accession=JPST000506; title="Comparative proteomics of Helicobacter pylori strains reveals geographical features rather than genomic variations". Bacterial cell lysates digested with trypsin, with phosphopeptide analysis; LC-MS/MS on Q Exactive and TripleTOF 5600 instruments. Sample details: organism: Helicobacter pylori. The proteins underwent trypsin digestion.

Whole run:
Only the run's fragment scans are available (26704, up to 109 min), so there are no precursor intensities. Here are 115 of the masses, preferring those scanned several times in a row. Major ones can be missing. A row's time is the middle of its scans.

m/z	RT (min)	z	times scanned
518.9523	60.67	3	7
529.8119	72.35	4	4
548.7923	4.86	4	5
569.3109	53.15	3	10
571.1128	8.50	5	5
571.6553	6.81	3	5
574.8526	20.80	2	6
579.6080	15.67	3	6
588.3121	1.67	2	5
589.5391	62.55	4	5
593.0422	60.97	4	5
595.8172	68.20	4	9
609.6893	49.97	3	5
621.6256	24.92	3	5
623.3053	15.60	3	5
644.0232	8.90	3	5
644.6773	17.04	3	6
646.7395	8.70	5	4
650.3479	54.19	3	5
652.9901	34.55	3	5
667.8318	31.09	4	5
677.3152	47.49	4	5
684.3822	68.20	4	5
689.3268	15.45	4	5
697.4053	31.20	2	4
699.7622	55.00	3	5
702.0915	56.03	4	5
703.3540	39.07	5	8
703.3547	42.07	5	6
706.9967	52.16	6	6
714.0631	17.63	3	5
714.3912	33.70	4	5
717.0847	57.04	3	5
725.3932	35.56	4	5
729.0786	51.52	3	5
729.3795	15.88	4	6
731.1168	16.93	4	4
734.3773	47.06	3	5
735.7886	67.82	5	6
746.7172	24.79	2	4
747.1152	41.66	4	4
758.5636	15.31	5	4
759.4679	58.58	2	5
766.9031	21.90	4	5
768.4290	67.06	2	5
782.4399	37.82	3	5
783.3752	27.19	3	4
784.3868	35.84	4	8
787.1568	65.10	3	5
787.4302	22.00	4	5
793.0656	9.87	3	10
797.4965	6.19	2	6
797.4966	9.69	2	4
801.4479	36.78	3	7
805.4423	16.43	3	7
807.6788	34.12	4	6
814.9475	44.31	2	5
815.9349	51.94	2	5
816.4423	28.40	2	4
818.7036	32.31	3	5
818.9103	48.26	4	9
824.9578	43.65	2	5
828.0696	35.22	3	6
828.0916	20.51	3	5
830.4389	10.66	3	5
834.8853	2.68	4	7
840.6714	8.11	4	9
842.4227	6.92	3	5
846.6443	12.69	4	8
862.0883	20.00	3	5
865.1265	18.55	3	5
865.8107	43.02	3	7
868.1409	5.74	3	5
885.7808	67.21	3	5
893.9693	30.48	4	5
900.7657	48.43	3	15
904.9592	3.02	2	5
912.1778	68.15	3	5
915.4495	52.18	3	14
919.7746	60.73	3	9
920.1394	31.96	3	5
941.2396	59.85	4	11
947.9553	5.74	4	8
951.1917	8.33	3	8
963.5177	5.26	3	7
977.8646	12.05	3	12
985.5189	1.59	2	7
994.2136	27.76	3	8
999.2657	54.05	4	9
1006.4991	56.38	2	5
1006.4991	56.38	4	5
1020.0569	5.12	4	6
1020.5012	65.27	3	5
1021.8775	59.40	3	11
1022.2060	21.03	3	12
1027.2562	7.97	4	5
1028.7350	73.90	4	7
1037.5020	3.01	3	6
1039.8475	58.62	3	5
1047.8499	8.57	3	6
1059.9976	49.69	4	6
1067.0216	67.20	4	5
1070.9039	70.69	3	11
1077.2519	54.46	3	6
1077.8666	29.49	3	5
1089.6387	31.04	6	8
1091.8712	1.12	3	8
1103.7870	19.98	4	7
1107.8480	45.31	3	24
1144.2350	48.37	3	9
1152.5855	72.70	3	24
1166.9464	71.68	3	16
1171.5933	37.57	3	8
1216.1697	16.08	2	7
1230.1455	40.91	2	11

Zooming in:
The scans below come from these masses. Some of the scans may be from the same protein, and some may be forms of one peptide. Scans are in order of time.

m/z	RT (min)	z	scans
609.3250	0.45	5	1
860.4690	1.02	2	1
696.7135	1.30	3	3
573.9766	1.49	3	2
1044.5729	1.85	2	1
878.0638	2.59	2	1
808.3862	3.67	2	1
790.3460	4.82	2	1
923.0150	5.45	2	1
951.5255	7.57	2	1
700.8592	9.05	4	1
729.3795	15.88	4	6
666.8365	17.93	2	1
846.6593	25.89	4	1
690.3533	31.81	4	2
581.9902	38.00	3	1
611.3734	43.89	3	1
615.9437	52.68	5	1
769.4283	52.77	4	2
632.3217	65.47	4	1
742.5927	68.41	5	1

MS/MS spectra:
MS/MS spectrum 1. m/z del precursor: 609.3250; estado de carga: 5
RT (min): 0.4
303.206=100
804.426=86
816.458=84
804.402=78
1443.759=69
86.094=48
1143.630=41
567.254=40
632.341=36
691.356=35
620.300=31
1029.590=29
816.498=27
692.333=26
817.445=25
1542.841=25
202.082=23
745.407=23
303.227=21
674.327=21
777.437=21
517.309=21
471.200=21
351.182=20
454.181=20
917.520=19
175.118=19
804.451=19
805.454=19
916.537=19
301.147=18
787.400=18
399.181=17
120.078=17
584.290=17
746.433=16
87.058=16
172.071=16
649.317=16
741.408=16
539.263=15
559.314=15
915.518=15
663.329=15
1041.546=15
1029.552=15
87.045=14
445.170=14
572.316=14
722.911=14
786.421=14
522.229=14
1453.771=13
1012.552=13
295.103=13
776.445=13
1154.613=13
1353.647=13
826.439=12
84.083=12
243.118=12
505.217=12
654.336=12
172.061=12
Hits: {"KTQFDALIGNANNLVSNVNNVALDVDKR": "99%"}
Protein: a variant or close relative of MCE family protein (F7218_03135, A0A7K1P076)
Matched peaks: 175.118 [y1] | 303.206 [y2] | 517.309 [y4] | 632.341 [y5] | 745.407 [y6] | 816.458 [y7] | 915.518 [y8] | 1029.552 [y9] | 1143.630 [y10] | 572.316 [y10²⁺] | 1443.759 [y13] | 1542.841 [y14] | 620.300 [b5] | 691.356 [b6] | 804.426 [b7] | 917.520 [b8] | 1012.552 [y9-NH3] | 674.327 [b6-NH3] | 786.421 [b7-H2O] | 787.400 [b7-NH3] | 172.071 [int. GN] | 202.082 [int. SN] | 301.147 [int. VSN] | 84.083 [immonium K-NH3] | 86.094 [immonium L/I] | 87.058 [immonium N]

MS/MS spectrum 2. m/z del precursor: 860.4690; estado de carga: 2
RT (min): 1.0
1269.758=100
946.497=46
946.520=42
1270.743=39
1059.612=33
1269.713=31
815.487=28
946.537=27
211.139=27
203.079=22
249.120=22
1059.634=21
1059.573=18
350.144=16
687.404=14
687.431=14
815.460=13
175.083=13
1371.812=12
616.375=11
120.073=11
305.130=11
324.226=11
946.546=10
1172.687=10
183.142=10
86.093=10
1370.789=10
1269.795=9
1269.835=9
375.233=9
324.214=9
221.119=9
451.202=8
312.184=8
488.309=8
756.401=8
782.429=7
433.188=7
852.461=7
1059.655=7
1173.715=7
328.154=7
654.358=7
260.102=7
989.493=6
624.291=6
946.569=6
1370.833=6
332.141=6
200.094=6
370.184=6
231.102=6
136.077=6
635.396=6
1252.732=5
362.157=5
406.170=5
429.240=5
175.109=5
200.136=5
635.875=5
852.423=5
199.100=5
Hits: {"AMFTPLIMQAQLSLR": "99%"}
Protein: MCE family protein (F7218_03135, A0A7K1P076)
Matched peaks: 375.233 [y3] | 488.309 [y4] | 616.375 [y5] | 687.404 [y6] | 815.460 [y7] | 946.520 [y8] | 1059.612 [y9] | 1172.687 [y10] | 1269.713 [y11] | 635.396 [y11²⁺] | 1370.789 [y12] | 203.079 [b2] | 350.144 [b3] | 451.202 [b4] | 1252.732 [y11-NH3] | 332.141 [b3-H2O] | 433.188 [b4-H2O] | 756.401 [b7-H2O] | 175.083 [a2] | 324.226 [int. PLI] | 654.358 [int. PLIMQA] | 86.093 [immonium L/I] | 1371.812 [y12 M+1]

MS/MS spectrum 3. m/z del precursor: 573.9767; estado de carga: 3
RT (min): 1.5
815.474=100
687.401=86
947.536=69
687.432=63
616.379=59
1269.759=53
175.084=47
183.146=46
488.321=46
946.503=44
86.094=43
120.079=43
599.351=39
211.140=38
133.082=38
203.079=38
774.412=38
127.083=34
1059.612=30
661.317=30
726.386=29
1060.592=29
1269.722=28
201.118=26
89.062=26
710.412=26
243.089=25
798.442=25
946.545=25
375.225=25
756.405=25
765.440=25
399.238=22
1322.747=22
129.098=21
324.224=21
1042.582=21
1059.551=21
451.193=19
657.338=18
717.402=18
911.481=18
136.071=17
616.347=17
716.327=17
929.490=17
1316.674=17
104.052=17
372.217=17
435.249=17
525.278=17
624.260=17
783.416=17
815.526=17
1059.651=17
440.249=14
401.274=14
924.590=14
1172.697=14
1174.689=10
Same neutral mass as scan 2, in a different charge state. The peaks in common include scan 2's y4, y5, y6, y7, y8, y9, y10 and y11.
Hits: {"AMFTPLIMQAQLSLR": "99%"}
Protein: MCE family protein (F7218_03135, A0A7K1P076)
Matched peaks: 375.225 [y3] | 488.321 [y4] | 616.379 [y5] | 687.401 [y6] | 815.474 [y7] | 946.503 [y8] | 1059.612 [y9] | 1172.697 [y10] | 1269.722 [y11] | 203.079 [b2] | 451.193 [b4] | 661.317 [b6] | 774.412 [b7] | 599.351 [y5-NH3] | 798.442 [y7-NH3] | 399.238 [y7-H2O²⁺] | 929.490 [y8-NH3] | 1042.582 [y9-NH3] | 756.405 [b7-H2O] | 175.084 [a2] | 183.146 [int. PL-CO] | 201.118 [int. LS] | 211.140 [int. PL] | 324.224 [int. PLI] | 86.094 [immonium L/I] | 104.052 [immonium M] | 120.079 [immonium F]

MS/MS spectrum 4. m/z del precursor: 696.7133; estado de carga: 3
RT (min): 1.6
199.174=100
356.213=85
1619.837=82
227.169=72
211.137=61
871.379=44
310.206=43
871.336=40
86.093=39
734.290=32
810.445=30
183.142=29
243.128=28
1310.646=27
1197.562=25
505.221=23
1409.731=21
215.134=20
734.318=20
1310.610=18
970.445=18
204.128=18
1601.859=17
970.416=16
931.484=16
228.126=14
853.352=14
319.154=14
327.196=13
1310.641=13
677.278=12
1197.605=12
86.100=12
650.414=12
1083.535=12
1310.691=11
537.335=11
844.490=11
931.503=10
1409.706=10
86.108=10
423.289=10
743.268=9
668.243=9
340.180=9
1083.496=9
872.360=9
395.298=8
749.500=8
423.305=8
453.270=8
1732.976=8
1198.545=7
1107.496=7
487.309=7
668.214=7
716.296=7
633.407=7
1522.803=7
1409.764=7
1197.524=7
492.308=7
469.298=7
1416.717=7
Hits: {"IIELPLVINLVHGGDGEDGK": "99%"}
Protein: D-alanine--D-alanine ligase (ddl, A0ABD7CEV4)
Matched peaks: 204.128 [y2] | 319.154 [y3] | 505.221 [y5] | 677.278 [y7] | 734.290 [y8] | 871.336 [y9] | 970.416 [y10] | 1083.496 [y11] | 1197.562 [y12] | 1310.641 [y13] | 1409.706 [y14] | 1522.803 [y15] | 1619.837 [y16] | 810.445 [y16²⁺] | 1732.976 [y17] | 931.484 [y18²⁺] | 227.169 [b2] | 356.213 [b3] | 469.298 [b4] | 716.296 [y8-H2O] | 853.352 [y9-H2O] | 1601.859 [y16-H2O] | 86.093 [a1] | 199.174 [a2] | 215.134 [int. IE-CO] | 243.128 [int. IE] | 310.206 [int. PLV] | 327.196 [int. VIN] | 340.180 [int. ELP] | 423.289 [int. LPLV] | 453.270 [int. IELP] | 537.335 [int. PLVIN] | 650.414 [int. PLVINL]

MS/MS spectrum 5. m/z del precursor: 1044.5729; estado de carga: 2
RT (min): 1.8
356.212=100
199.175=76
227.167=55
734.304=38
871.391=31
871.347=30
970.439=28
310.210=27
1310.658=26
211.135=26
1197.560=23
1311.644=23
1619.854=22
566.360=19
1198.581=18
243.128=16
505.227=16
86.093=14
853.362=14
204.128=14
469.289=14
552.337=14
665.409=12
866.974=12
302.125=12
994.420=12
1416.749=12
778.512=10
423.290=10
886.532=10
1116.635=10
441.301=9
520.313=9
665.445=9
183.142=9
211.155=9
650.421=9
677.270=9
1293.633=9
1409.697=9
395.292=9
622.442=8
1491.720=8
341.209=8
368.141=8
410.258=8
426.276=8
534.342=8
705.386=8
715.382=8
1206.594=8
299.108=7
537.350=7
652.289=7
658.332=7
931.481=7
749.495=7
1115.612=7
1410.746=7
The same neutral mass as scan 4, at another charge and at about the same time. Shared peaks include scan 4's y7, y8, y9, y12, y13, y14, y16 and y18²⁺.
Hits: {"IIELPLVINLVHGGDGEDGK": "99%"}
Protein: D-alanine--D-alanine ligase (ddl, A0ABD7CEV4)
Matched peaks: 204.128 [y2] | 505.227 [y5] | 677.270 [y7] | 734.304 [y8] | 871.347 [y9] | 970.439 [y10] | 1197.560 [y12] | 1310.658 [y13] | 1409.697 [y14] | 1619.854 [y16] | 866.974 [y17²⁺] | 931.481 [y18²⁺] | 227.167 [b2] | 356.212 [b3] | 469.289 [b4] | 566.360 [b5] | 778.512 [b7] | 302.125 [y3-NH3] | 853.362 [y9-H2O] | 1293.633 [y13-NH3] | 86.093 [a1] | 199.175 [a2] | 310.210 [int. PLV] | 537.350 [int. PLVIN] | 650.421 [int. PLVINL] | 1198.581 [y12 M+1] | 1311.644 [y13 M+1]

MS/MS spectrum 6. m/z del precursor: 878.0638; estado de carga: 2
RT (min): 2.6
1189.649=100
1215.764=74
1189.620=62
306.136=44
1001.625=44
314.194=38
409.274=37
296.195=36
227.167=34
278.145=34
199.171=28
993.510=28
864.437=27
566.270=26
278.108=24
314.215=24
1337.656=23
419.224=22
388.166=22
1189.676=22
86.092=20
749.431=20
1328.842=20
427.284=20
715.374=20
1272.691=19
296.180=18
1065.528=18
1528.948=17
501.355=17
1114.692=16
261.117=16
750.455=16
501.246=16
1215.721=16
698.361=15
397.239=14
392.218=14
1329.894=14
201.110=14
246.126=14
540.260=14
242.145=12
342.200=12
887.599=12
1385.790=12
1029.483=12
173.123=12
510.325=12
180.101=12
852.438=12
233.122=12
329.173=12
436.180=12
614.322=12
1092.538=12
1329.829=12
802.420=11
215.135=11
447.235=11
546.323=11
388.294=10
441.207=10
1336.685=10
Hits: {"LLSLITLNC[+57.0215]IILLKK": "99%"}
Protein: Lactate utilization protein C (F7218_07610, A0A7K1P293)
Matched peaks: 388.294 [y3] | 887.599 [y7] | 1001.625 [y8] | 1114.692 [y9] | 1215.764 [y10] | 1328.842 [y11] | 1528.948 [y13] | 227.167 [b2] | 314.215 [b3] | 427.284 [b4] | 296.195 [b3-H2O] | 409.274 [b4-H2O] | 388.166 [int. LNC[+57.0215]] | 501.246 [int. LNC[+57.0215]I] | 1329.829 [y11 M+1]

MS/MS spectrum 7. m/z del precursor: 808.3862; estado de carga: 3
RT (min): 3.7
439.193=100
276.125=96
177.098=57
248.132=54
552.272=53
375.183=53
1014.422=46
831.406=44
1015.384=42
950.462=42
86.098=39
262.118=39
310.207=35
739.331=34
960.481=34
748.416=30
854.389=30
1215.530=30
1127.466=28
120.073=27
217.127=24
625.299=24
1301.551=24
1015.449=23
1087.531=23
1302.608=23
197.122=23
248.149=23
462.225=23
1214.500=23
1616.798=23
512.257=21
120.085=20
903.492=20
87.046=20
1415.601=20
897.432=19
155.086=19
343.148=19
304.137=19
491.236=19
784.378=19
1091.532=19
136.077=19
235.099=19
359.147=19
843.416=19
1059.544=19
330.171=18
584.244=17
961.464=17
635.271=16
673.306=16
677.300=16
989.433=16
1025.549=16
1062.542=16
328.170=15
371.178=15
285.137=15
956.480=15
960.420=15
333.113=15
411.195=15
Hits: {"[+57.0215]-FAYIPVIFNSSIC[+57.0215]DNYSAER": "75%", "none of these": "25%"}
Protein: Chemotaxis protein CheV3 (cheV3, O25154), if the peptide is right
Matched peaks: 375.183 [y3] | 462.225 [y4] | 625.299 [y5] | 739.331 [y6] | 854.389 [y7] | 1014.422 [y8] | 1127.466 [y9] | 1214.500 [y10] | 1301.551 [y11] | 1415.601 [y12] | 276.125 [b2] | 439.193 [b3] | 552.272 [b4] | 748.416 [b6] | 304.137 [y5-H2O²⁺] | 177.098 [a1] | 248.132 [a2] | 411.195 [a3] | 262.118 [int. FN] | 310.207 [int. IPV] | 86.098 [immonium L/I] | 136.077 [immonium Y]

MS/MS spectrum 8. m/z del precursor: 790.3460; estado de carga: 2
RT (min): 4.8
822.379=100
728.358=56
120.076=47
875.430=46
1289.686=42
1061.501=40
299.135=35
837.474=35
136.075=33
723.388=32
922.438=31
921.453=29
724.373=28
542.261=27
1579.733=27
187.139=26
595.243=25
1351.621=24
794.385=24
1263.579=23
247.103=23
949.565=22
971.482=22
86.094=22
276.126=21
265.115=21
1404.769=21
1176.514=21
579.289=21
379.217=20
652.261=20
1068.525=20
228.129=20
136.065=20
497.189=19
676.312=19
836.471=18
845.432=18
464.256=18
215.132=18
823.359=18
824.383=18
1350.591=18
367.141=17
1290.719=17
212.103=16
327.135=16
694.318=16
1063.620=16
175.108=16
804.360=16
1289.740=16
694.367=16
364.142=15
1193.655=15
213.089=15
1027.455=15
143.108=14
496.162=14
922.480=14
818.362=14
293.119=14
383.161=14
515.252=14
Hits: {"ASASSDWFWYFGR": "99%"}
Protein: Outer membrane beta-barrel protein HofD (hofD, A0A518YFP5)
Matched peaks: 379.217 [y3] | 542.261 [y4] | 728.358 [y5] | 875.430 [y6] | 1061.501 [y7] | 1176.514 [y8] | 1263.579 [y9] | 1350.591 [y10] | 212.103 [b3-H2O] | 299.135 [b4-H2O] | 136.075 [immonium Y]

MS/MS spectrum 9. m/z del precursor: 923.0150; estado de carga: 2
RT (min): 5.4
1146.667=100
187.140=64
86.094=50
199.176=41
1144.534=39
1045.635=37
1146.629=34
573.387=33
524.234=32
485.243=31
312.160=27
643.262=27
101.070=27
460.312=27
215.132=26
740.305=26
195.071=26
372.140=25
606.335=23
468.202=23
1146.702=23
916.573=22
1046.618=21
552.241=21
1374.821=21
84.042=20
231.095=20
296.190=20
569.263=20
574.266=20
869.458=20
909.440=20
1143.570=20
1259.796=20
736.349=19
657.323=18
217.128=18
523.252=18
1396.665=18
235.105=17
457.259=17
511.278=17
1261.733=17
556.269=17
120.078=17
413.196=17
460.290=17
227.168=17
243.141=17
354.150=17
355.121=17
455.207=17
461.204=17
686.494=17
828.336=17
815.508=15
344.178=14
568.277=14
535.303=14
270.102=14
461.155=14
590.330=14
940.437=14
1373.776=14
Hits: {"TLQENITETELLSLIK": "99%"}
Protein: a variant or close relative of Bifunctional protein FolD (folD, A0A4Y4UP56)
Matched peaks: 460.312 [y4] | 573.387 [y5] | 686.494 [y6] | 815.508 [y7] | 916.573 [y8] | 1045.635 [y9] | 1146.667 [y10] | 1259.796 [y11] | 1373.776 [y12] | 215.132 [b2] | 455.207 [b4-NH3] | 568.277 [b5-H2O] | 569.263 [b5-NH3] | 187.140 [a2] | 344.178 [int. ITE] | 457.259 [int. TELL] | 485.243 [int. LQEN] | 84.042 [immonium E-H2O] | 86.094 [immonium L/I] | 101.070 [immonium Q]

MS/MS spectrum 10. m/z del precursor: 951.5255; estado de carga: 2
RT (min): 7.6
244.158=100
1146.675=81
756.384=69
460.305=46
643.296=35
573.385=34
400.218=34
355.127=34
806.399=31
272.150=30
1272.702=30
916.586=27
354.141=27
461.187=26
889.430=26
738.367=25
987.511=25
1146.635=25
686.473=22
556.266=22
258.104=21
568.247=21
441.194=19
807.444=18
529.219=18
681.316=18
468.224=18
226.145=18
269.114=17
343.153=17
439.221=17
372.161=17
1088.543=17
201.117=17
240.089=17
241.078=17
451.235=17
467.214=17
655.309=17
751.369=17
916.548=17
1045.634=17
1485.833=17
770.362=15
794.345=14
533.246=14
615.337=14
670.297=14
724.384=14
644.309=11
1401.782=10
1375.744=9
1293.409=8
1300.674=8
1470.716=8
Against scan 9, this peptide measures about 57.02 Da heavier. The peaks in common include that scan's y4, y5, y8, y9 and y10. Moved by the same mass: scan 9's b2 to 272.150.
Hits: {"[+57.0215]-TLQENITETELLSLIK": "75%", "none of these": "25%"}
Protein: a variant or close relative of Bifunctional protein FolD (folD, A0A4Y4UP56), if the peptide is right
Matched peaks: 460.305 [y4] | 573.385 [y5] | 686.473 [y6] | 916.586 [y8] | 1045.634 [y9] | 1146.675 [y10] | 272.150 [b2] | 400.218 [b3] | 643.296 [b5] | 756.384 [b6] | 1485.833 [y13-NH3] | 807.444 [y14-NH3²⁺] | 738.367 [b6-H2O] | 244.158 [a2] | 258.104 [int. QE] | 461.187 [int. TETE] | 644.309 [b5 M+1]

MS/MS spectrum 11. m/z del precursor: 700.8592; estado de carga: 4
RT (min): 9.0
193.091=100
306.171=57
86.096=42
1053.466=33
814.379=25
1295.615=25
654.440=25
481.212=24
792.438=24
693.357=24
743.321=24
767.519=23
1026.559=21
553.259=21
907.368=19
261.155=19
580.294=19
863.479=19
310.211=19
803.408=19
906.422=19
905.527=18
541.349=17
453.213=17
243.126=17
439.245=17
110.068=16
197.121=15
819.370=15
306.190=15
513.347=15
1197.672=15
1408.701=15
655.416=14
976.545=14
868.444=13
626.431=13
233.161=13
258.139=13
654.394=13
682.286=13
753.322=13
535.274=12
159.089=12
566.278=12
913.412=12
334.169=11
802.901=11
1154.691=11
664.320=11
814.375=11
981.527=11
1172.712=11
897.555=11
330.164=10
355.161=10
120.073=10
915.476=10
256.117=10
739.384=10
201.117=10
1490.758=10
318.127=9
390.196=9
Hits: {"[+57.0215]-YISANHAVLVAPVLELFSHEYNEK": "75%", "none of these": "25%"}
Protein: Arginine decarboxylase (B0X69_01055, A0A1Q2SC90), if the peptide is right
Matched peaks: 390.196 [y3] | 553.259 [y4] | 682.286 [y5] | 819.370 [y6] | 906.422 [y7] | 1053.466 [y8] | 1295.615 [y10] | 1408.701 [y11] | 802.901 [y13²⁺] | 334.169 [b2] | 743.321 [b6] | 814.379 [b7] | 1026.559 [b9] | 258.139 [y2-H2O] | 664.320 [y5-H2O] | 1490.758 [y12-NH3] | 193.091 [a1] | 306.190 [a2] | 310.211 [int. PVL] | 86.096 [immonium L/I] | 110.068 [immonium H] | 803.408 [y13²⁺ M+1]

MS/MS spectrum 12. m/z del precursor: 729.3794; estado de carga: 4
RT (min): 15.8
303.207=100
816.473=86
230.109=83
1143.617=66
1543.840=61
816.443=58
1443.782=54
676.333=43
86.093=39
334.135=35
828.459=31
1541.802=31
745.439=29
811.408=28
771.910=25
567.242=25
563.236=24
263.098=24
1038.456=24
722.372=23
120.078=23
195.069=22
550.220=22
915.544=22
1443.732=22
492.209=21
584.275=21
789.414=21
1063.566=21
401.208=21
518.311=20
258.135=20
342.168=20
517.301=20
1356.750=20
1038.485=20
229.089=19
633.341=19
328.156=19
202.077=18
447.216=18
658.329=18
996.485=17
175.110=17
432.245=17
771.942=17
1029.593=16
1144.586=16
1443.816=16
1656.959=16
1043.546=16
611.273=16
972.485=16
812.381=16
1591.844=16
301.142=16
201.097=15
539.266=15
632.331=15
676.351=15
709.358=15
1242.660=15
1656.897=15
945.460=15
Against scan 1, the neutral mass is about 128.10 Da lighter. Recurring here: scan 1's y2, y4, y5, y7, y10 and y13. Moved by the same mass: scan 1's b5 to 492.209 (b4 here), b7 to 676.333 (b6 here), b8 to 789.414 (b7 here).
Hits: {"TQFDALIGNANNLVSNVNNVALDVDKR": "99%"}
Protein: a variant or close relative of MCE family protein (F7218_03135, A0A7K1P076)
Matched peaks: 303.207 [y2] | 517.301 [y4] | 632.331 [y5] | 745.439 [y6] | 816.443 [y7] | 915.544 [y8] | 1029.593 [y9] | 1143.617 [y10] | 1242.660 [y11] | 1356.750 [y12] | 1443.732 [y13] | 722.372 [y13²⁺] | 771.910 [y14²⁺] | 828.459 [y15²⁺] | 1063.566 [y20²⁺] | 709.358 [y20³⁺] | 230.109 [b2] | 492.209 [b4] | 563.236 [b5] | 676.333 [b6] | 789.414 [b7] | 401.208 [y3-NH3] | 658.329 [b6-H2O] | 1541.802 [b15-NH3] | 201.097 [int. NN-CO] | 202.077 [int. SN] | 229.089 [int. NN] | 263.098 [int. FD] | 328.156 [int. NVN] | 334.135 [int. FDA] | 447.216 [int. FDAL] | 86.093 [immonium L/I] | 120.078 [immonium F]

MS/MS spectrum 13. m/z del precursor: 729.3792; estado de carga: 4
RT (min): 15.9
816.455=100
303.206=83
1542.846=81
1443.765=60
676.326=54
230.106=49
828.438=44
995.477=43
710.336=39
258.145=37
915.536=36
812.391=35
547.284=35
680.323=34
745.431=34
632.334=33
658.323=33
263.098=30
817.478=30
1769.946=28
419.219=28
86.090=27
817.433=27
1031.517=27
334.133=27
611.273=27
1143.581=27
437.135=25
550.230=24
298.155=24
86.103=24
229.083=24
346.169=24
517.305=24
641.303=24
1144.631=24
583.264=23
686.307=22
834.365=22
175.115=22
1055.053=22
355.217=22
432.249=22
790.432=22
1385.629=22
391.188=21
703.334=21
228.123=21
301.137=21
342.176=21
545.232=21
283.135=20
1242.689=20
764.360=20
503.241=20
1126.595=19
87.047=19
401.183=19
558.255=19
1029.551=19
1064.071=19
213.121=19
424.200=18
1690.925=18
The same precursor as scan 12 and at about the same time. Recurring here: scan 12's b2, b6, y2, y4, y5, y6, y7 and y8.
Hits: {"TQFDALIGNANNLVSNVNNVALDVDKR": "99%"}
Protein: a variant or close relative of MCE family protein (F7218_03135, A0A7K1P076)
Matched peaks: 175.115 [y1] | 303.206 [y2] | 517.305 [y4] | 632.334 [y5] | 745.431 [y6] | 816.455 [y7] | 915.536 [y8] | 1029.551 [y9] | 1143.581 [y10] | 1242.689 [y11] | 1443.765 [y13] | 1542.846 [y14] | 828.438 [y15²⁺] | 1769.946 [y16] | 230.106 [b2] | 676.326 [b6] | 1031.517 [b10] | 1126.595 [y10-NH3] | 1055.053 [y20-NH3²⁺] | 545.232 [b5-H2O] | 658.323 [b6-H2O] | 263.098 [int. FD] | 334.133 [int. FDA] | 342.176 [int. NNL]

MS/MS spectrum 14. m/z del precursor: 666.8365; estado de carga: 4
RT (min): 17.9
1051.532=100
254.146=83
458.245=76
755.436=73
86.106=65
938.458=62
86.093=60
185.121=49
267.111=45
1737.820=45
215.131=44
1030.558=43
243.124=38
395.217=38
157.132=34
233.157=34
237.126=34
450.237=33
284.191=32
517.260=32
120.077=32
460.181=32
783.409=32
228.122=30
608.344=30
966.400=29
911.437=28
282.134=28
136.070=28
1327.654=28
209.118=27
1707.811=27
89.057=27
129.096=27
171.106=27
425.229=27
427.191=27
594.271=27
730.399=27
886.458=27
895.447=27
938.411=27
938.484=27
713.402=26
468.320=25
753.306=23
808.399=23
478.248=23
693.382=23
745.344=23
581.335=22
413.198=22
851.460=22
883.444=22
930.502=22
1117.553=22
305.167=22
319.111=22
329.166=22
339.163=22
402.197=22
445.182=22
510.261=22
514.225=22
Hits: unknown

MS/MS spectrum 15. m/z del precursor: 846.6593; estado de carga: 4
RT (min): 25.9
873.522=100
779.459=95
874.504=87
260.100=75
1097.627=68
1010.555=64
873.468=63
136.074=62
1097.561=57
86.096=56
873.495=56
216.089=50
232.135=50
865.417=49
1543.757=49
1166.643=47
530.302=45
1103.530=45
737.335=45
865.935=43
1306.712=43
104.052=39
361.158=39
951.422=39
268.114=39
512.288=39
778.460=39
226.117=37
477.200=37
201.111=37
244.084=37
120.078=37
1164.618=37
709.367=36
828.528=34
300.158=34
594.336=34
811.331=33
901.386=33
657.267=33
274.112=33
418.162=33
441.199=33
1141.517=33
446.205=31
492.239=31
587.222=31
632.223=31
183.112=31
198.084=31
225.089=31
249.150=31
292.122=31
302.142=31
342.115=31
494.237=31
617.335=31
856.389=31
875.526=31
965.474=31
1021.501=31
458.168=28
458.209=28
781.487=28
Hits: {"MQVSQYLYENAQSIWGDC[+57.0215]ISHPFVQGIGR": "40%", "MQVSQYLYQNAQSIWGDC[+57.0215]ISHPFVQGIGR selected as M+1": "35%", "MQVSQYLYKNAQSIWGDC[+57.0215]ISHPFVQGIGR selected as M+1": "15%"}
Protein: a variant or close relative of Thiaminase II (tenA, A0A3N5D8P6), if the peptide is right
Matched peaks, taking the likeliest candidate: 232.135 [y2] | 530.302 [y5] | 873.495 [y8] | 1010.555 [y9] | 1097.561 [y10] | 260.100 [b2] | 446.205 [b4] | 737.335 [b6] | 856.389 [y15-NH3²⁺] | 361.158 [int. C[+57.0215]IS] | 492.239 [int. SQYL] | 86.096 [immonium L/I] | 104.052 [immonium M] | 120.078 [immonium F] | 136.074 [immonium Y]

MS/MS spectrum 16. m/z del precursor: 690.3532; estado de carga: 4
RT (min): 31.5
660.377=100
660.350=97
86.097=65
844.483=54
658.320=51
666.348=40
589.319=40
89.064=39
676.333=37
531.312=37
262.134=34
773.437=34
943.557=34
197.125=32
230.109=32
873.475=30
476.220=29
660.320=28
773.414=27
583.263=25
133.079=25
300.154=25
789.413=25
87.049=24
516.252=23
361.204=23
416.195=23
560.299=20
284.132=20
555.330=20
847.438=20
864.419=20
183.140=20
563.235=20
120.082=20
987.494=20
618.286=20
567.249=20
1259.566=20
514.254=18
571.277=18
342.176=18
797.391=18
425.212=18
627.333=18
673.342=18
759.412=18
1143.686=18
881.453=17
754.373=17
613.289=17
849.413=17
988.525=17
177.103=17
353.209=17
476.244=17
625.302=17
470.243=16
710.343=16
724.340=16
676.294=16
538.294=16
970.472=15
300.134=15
Relative to scan 13, the neutral mass is about 156.10 Da lighter. Shared peaks include scan 13's b2 and b6. Shifted by that mass: that scan's y4 to 361.204 (y3 here), y6 to 589.319 (y5 here), y7 to 660.350 (y6 here), y10 to 987.494 (y9 here).
Hits: {"TQFDALIGNANNLVSNVNNVALDVDK": "99%"}
Protein: a variant or close relative of MCE family protein (F7218_03135, A0A7K1P076)
Matched peaks: 262.134 [y2] | 361.204 [y3] | 476.244 [y4] | 589.319 [y5] | 660.350 [y6] | 759.412 [y7] | 873.475 [y8] | 987.494 [y9] | 864.419 [y16²⁺] | 230.109 [b2] | 563.235 [b5] | 676.333 [b6] | 789.413 [b7] | 1259.566 [b12] | 970.472 [y9-NH3] | 658.320 [b6-H2O] | 300.154 [int. DAL] | 342.176 [int. NNL] | 86.097 [immonium L/I] | 120.082 [immonium F]

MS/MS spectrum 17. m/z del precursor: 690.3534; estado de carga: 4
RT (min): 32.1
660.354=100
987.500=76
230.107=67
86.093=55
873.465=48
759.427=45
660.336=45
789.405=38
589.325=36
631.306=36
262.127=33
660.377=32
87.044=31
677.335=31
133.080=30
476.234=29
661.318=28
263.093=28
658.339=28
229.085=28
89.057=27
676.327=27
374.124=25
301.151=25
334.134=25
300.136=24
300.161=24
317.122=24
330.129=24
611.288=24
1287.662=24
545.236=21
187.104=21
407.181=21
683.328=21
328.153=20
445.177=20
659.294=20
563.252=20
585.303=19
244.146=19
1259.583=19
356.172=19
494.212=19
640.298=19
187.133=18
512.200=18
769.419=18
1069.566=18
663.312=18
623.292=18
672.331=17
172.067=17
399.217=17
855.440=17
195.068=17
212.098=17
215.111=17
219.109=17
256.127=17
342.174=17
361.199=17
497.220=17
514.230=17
Same precursor as scan 16. The peaks in common include that scan's b12, y3, y4, y5, y6, y7, y8 and y9.
Hits: {"TQFDALIGNANNLVSNVNNVALDVDK": "99%"}
Protein: a variant or close relative of MCE family protein (F7218_03135, A0A7K1P076)
Matched peaks: 361.199 [y3] | 476.234 [y4] | 589.325 [y5] | 660.354 [y6] | 759.427 [y7] | 873.465 [y8] | 987.500 [y9] | 1287.662 [y12] | 230.107 [b2] | 563.252 [b5] | 676.327 [b6] | 789.405 [b7] | 1259.583 [b12] | 855.440 [y8-H2O] | 1069.566 [y10-NH3] | 212.098 [b2-H2O] | 545.236 [b5-H2O] | 658.339 [b6-H2O] | 659.294 [b6-NH3] | 301.151 [int. VSN] | 330.129 [int. DVD] | 334.134 [int. FDA] | 342.174 [int. NNL] | 399.217 [int. VALD]

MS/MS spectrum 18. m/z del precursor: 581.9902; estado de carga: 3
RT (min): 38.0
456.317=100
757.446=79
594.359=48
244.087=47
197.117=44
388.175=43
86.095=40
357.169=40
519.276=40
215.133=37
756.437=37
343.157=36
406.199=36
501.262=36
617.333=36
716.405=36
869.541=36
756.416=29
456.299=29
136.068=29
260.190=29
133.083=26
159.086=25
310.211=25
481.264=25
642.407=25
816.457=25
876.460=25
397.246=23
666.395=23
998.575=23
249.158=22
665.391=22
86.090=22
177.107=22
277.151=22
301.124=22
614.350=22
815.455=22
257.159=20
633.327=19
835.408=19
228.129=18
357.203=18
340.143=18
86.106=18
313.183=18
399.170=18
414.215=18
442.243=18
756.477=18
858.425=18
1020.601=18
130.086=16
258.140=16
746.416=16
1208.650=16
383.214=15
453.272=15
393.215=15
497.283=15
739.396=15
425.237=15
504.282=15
Hits: {"ELYLLNEINWPVIK": "99%"}
Protein: DNA repair protein RadA (radA, P56148)
Matched peaks: 260.190 [y2] | 456.317 [y4] | 642.407 [y5] | 756.437 [y6] | 869.541 [y7] | 998.575 [y8] | 406.199 [b3] | 519.276 [b4] | 746.416 [b6] | 130.086 [y1-NH3] | 313.183 [y5-NH3²⁺] | 739.396 [y6-NH3] | 1208.650 [y10-NH3] | 388.175 [b3-H2O] | 501.262 [b4-H2O] | 614.350 [b5-H2O] | 858.425 [b7-NH3] | 215.133 [a2] | 310.211 [int. PVI] | 383.214 [int. WPV] | 414.215 [int. INW] | 504.282 [int. YLLN] | 86.095 [immonium L/I]

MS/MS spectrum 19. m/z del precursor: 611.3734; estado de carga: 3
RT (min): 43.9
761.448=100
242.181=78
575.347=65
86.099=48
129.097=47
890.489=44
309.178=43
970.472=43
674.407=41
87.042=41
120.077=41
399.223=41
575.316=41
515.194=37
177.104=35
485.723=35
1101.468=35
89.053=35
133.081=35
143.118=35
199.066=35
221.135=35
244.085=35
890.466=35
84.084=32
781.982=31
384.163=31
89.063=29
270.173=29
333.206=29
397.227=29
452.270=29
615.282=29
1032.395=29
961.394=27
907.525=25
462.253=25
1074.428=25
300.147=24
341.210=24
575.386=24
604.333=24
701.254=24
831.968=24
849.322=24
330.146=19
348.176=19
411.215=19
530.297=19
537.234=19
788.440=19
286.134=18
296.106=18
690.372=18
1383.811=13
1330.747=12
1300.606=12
Hits: unidentified

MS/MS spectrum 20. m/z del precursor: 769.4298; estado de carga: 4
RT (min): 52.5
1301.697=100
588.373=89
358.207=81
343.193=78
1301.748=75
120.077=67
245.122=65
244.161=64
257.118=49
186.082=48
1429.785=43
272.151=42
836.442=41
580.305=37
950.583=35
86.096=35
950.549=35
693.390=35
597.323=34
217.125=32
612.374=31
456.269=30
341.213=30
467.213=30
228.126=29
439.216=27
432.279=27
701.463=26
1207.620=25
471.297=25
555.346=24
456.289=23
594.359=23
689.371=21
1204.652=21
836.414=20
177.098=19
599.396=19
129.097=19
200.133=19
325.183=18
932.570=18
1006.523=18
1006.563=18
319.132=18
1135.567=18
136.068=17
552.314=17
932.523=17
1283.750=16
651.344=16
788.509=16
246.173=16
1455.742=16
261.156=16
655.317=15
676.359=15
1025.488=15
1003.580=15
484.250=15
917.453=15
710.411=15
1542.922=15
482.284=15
Hits: {"ANALNLIGFNFPFIIKPSNAGSSLGVSVVK": "99%"}
Protein: D-alanine--D-alanine ligase (ddl, A0ABD7CEV4)
Matched peaks: 246.173 [y2] | 432.279 [y4] | 588.373 [y6] | 701.463 [y7] | 788.509 [y8] | 932.523 [y10] | 1003.580 [y11] | 1204.652 [y13] | 1301.697 [y14] | 651.344 [y14²⁺] | 1429.785 [y15] | 1542.922 [y16] | 950.549 [y19²⁺] | 186.082 [b2] | 257.118 [b3] | 484.250 [b5] | 597.323 [b6] | 710.411 [b7] | 467.213 [b5-NH3] | 580.305 [b6-NH3] | 693.390 [b7-NH3] | 1135.567 [b22-NH3²⁺] | 1455.742 [b29-H2O²⁺] | 341.213 [int. LNL] | 343.193 [int. GVSV] | 358.207 [int. PFI] | 471.297 [int. PFII] | 599.396 [int. PFIIK] | 86.096 [immonium L/I]

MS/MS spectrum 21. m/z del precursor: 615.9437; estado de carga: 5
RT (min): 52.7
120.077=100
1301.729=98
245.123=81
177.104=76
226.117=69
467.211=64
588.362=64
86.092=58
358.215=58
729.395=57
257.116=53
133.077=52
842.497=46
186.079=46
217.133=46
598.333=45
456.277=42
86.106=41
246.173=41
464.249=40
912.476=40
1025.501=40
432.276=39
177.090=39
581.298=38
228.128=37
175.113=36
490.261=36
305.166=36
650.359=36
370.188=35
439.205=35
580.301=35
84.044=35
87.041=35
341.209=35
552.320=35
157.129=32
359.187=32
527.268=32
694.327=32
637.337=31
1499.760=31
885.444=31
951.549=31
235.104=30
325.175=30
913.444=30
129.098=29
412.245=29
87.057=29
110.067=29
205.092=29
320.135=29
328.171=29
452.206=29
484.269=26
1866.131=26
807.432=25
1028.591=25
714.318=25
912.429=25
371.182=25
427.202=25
Hits: {"ANALDLIGFNFPFIIKPNSAGSSLGVSVVK": "60%", "none of these": "40%"}
Protein: a variant or close relative of D-alanine--D-alanine ligase (ddl, A0ABD7CEV4), if the peptide is right
Matched peaks: 246.173 [y2] | 432.276 [y4] | 588.362 [y6] | 1301.729 [y14] | 186.079 [b2] | 257.116 [b3] | 598.333 [b6] | 129.098 [y1-H2O] | 467.211 [b5-H2O] | 580.301 [b6-H2O] | 581.298 [b6-NH3] | 87.057 [immonium N] | 120.077 [immonium F]

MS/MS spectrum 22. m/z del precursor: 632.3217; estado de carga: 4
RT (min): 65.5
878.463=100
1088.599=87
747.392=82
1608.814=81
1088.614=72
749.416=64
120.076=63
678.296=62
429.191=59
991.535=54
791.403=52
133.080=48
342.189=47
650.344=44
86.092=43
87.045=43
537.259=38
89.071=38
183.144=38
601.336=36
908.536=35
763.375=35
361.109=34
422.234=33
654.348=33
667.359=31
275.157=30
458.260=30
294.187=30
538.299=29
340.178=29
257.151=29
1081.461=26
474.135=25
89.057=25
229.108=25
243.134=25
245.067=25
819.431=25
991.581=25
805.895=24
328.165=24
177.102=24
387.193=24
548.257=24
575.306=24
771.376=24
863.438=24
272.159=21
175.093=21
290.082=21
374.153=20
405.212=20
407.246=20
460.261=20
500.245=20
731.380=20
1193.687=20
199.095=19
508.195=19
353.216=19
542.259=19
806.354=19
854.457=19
Hits: {"LGFSITEAVDGEDGLNKLEMLFK": "90%"}
Protein: Chemotaxis protein CheV3 (cheV3, O25154)
Matched peaks: 294.187 [y2] | 538.299 [y4] | 667.359 [y5] | 908.536 [y7] | 654.348 [y11²⁺] | 747.392 [y13²⁺] | 1608.814 [y14] | 854.457 [y15²⁺] | 405.212 [b4] | 819.431 [b8] | 650.344 [y5-NH3] | 387.193 [b4-H2O] | 601.336 [b6-H2O]

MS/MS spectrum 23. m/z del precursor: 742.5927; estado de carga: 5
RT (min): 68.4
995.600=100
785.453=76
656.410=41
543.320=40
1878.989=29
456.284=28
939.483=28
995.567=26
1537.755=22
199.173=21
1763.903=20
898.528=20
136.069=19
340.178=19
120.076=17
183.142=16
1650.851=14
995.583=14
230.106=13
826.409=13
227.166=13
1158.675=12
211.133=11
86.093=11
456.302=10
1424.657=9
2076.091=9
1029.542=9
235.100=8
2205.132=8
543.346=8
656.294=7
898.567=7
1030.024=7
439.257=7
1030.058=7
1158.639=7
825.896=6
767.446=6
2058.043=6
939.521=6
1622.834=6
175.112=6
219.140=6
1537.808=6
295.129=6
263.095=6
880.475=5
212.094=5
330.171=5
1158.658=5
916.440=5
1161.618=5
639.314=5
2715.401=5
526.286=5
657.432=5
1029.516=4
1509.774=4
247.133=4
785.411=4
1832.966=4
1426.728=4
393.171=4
Hits: {"LLAEAFDHFVEHQLINPTFVTQYPIEISPLAR": "90%"}
Protein: Lysine--tRNA ligase (lysS, P56126)
Matched peaks: 456.302 [y4] | 543.320 [y5] | 656.410 [y6] | 785.453 [y7] | 898.528 [y8] | 995.583 [y9] | 1158.658 [y10] | 1030.058 [y18²⁺] | 1537.755 [b13] | 1650.851 [b14] | 825.896 [b14²⁺] | 1763.903 [b15] | 939.483 [b16²⁺] | 2076.091 [b18] | 1161.618 [b20²⁺] | 439.257 [y4-NH3] | 526.286 [y5-NH3] | 767.446 [y7-H2O] | 2058.043 [b18-H2O] | 1029.516 [b18-H2O²⁺] | 1030.024 [b18-NH3²⁺] | 2205.132 [b19-H2O] | 199.173 [a2] | 1622.834 [a14] | 330.171 [int. EIS] | 86.093 [immonium L/I]

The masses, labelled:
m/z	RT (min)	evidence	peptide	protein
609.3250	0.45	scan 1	KTQFDALIGNANNLVSNVNNVALDVDKR	a variant or close relative of MCE family protein (A0A7K1P076)
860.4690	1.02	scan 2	AMFTPLIMQAQLSLR	MCE family protein (A0A7K1P076)
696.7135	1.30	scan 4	IIELPLVINLVHGGDGEDGK	ddl
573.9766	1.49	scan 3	AMFTPLIMQAQLSLR	MCE family protein (A0A7K1P076)
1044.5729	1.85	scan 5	IIELPLVINLVHGGDGEDGK	ddl
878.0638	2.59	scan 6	LLSLITLNC[+57.0215]IILLKK	Lactate utilization protein C (A0A7K1P293)
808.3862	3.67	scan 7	[+57.0215]-FAYIPVIFNSSIC[+57.0215]DNYSAER (uncertain)	cheV3, if the peptide is right
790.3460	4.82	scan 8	ASASSDWFWYFGR	hofD
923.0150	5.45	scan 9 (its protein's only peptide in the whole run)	TLQENITETELLSLIK	a variant or close relative of folD (rests on one peptide)
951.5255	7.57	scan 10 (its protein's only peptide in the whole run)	[+57.0215]-TLQENITETELLSLIK (uncertain)	a variant or close relative of folD, if the peptide is right (rests on one peptide)
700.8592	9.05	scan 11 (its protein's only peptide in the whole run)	[+57.0215]-YISANHAVLVAPVLELFSHEYNEK (uncertain)	Arginine decarboxylase (A0A1Q2SC90), if the peptide is right (rests on one peptide)
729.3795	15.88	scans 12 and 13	TQFDALIGNANNLVSNVNNVALDVDKR	a variant or close relative of MCE family protein (A0A7K1P076)
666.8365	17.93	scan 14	no label	-
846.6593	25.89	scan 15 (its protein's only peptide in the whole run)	MQVSQYLYENAQSIWGDC[+57.0215]ISHPFVQGIGR (only a guess)	a variant or close relative of tenA, if the peptide is right (rests on one peptide)
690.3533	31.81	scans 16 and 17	TQFDALIGNANNLVSNVNNVALDVDK	a variant or close relative of MCE family protein (A0A7K1P076)
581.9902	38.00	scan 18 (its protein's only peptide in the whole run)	ELYLLNEINWPVIK	radA (rests on one peptide)
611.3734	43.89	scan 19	no label	-
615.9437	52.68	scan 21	ANALDLIGFNFPFIIKPNSAGSSLGVSVVK (uncertain)	a variant or close relative of ddl, if the peptide is right
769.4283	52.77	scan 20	ANALNLIGFNFPFIIKPSNAGSSLGVSVVK	ddl
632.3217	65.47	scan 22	LGFSITEAVDGEDGLNKLEMLFK	cheV3
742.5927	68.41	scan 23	LLAEAFDHFVEHQLINPTFVTQYPIEISPLAR	lysS

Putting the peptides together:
- Scans 1, 2, 3, 12, 13, 16 and 17: 4 peptides of MCE family protein (F7218_03135, A0A7K1P076) or of its close relatives.
- Scans 4, 5 and 20: 2 peptides of D-alanine--D-alanine ligase (ddl, A0ABD7CEV4). These scans cover residues 85-104 and 156-185 of its 347 residues. Scan 21 may belong here too.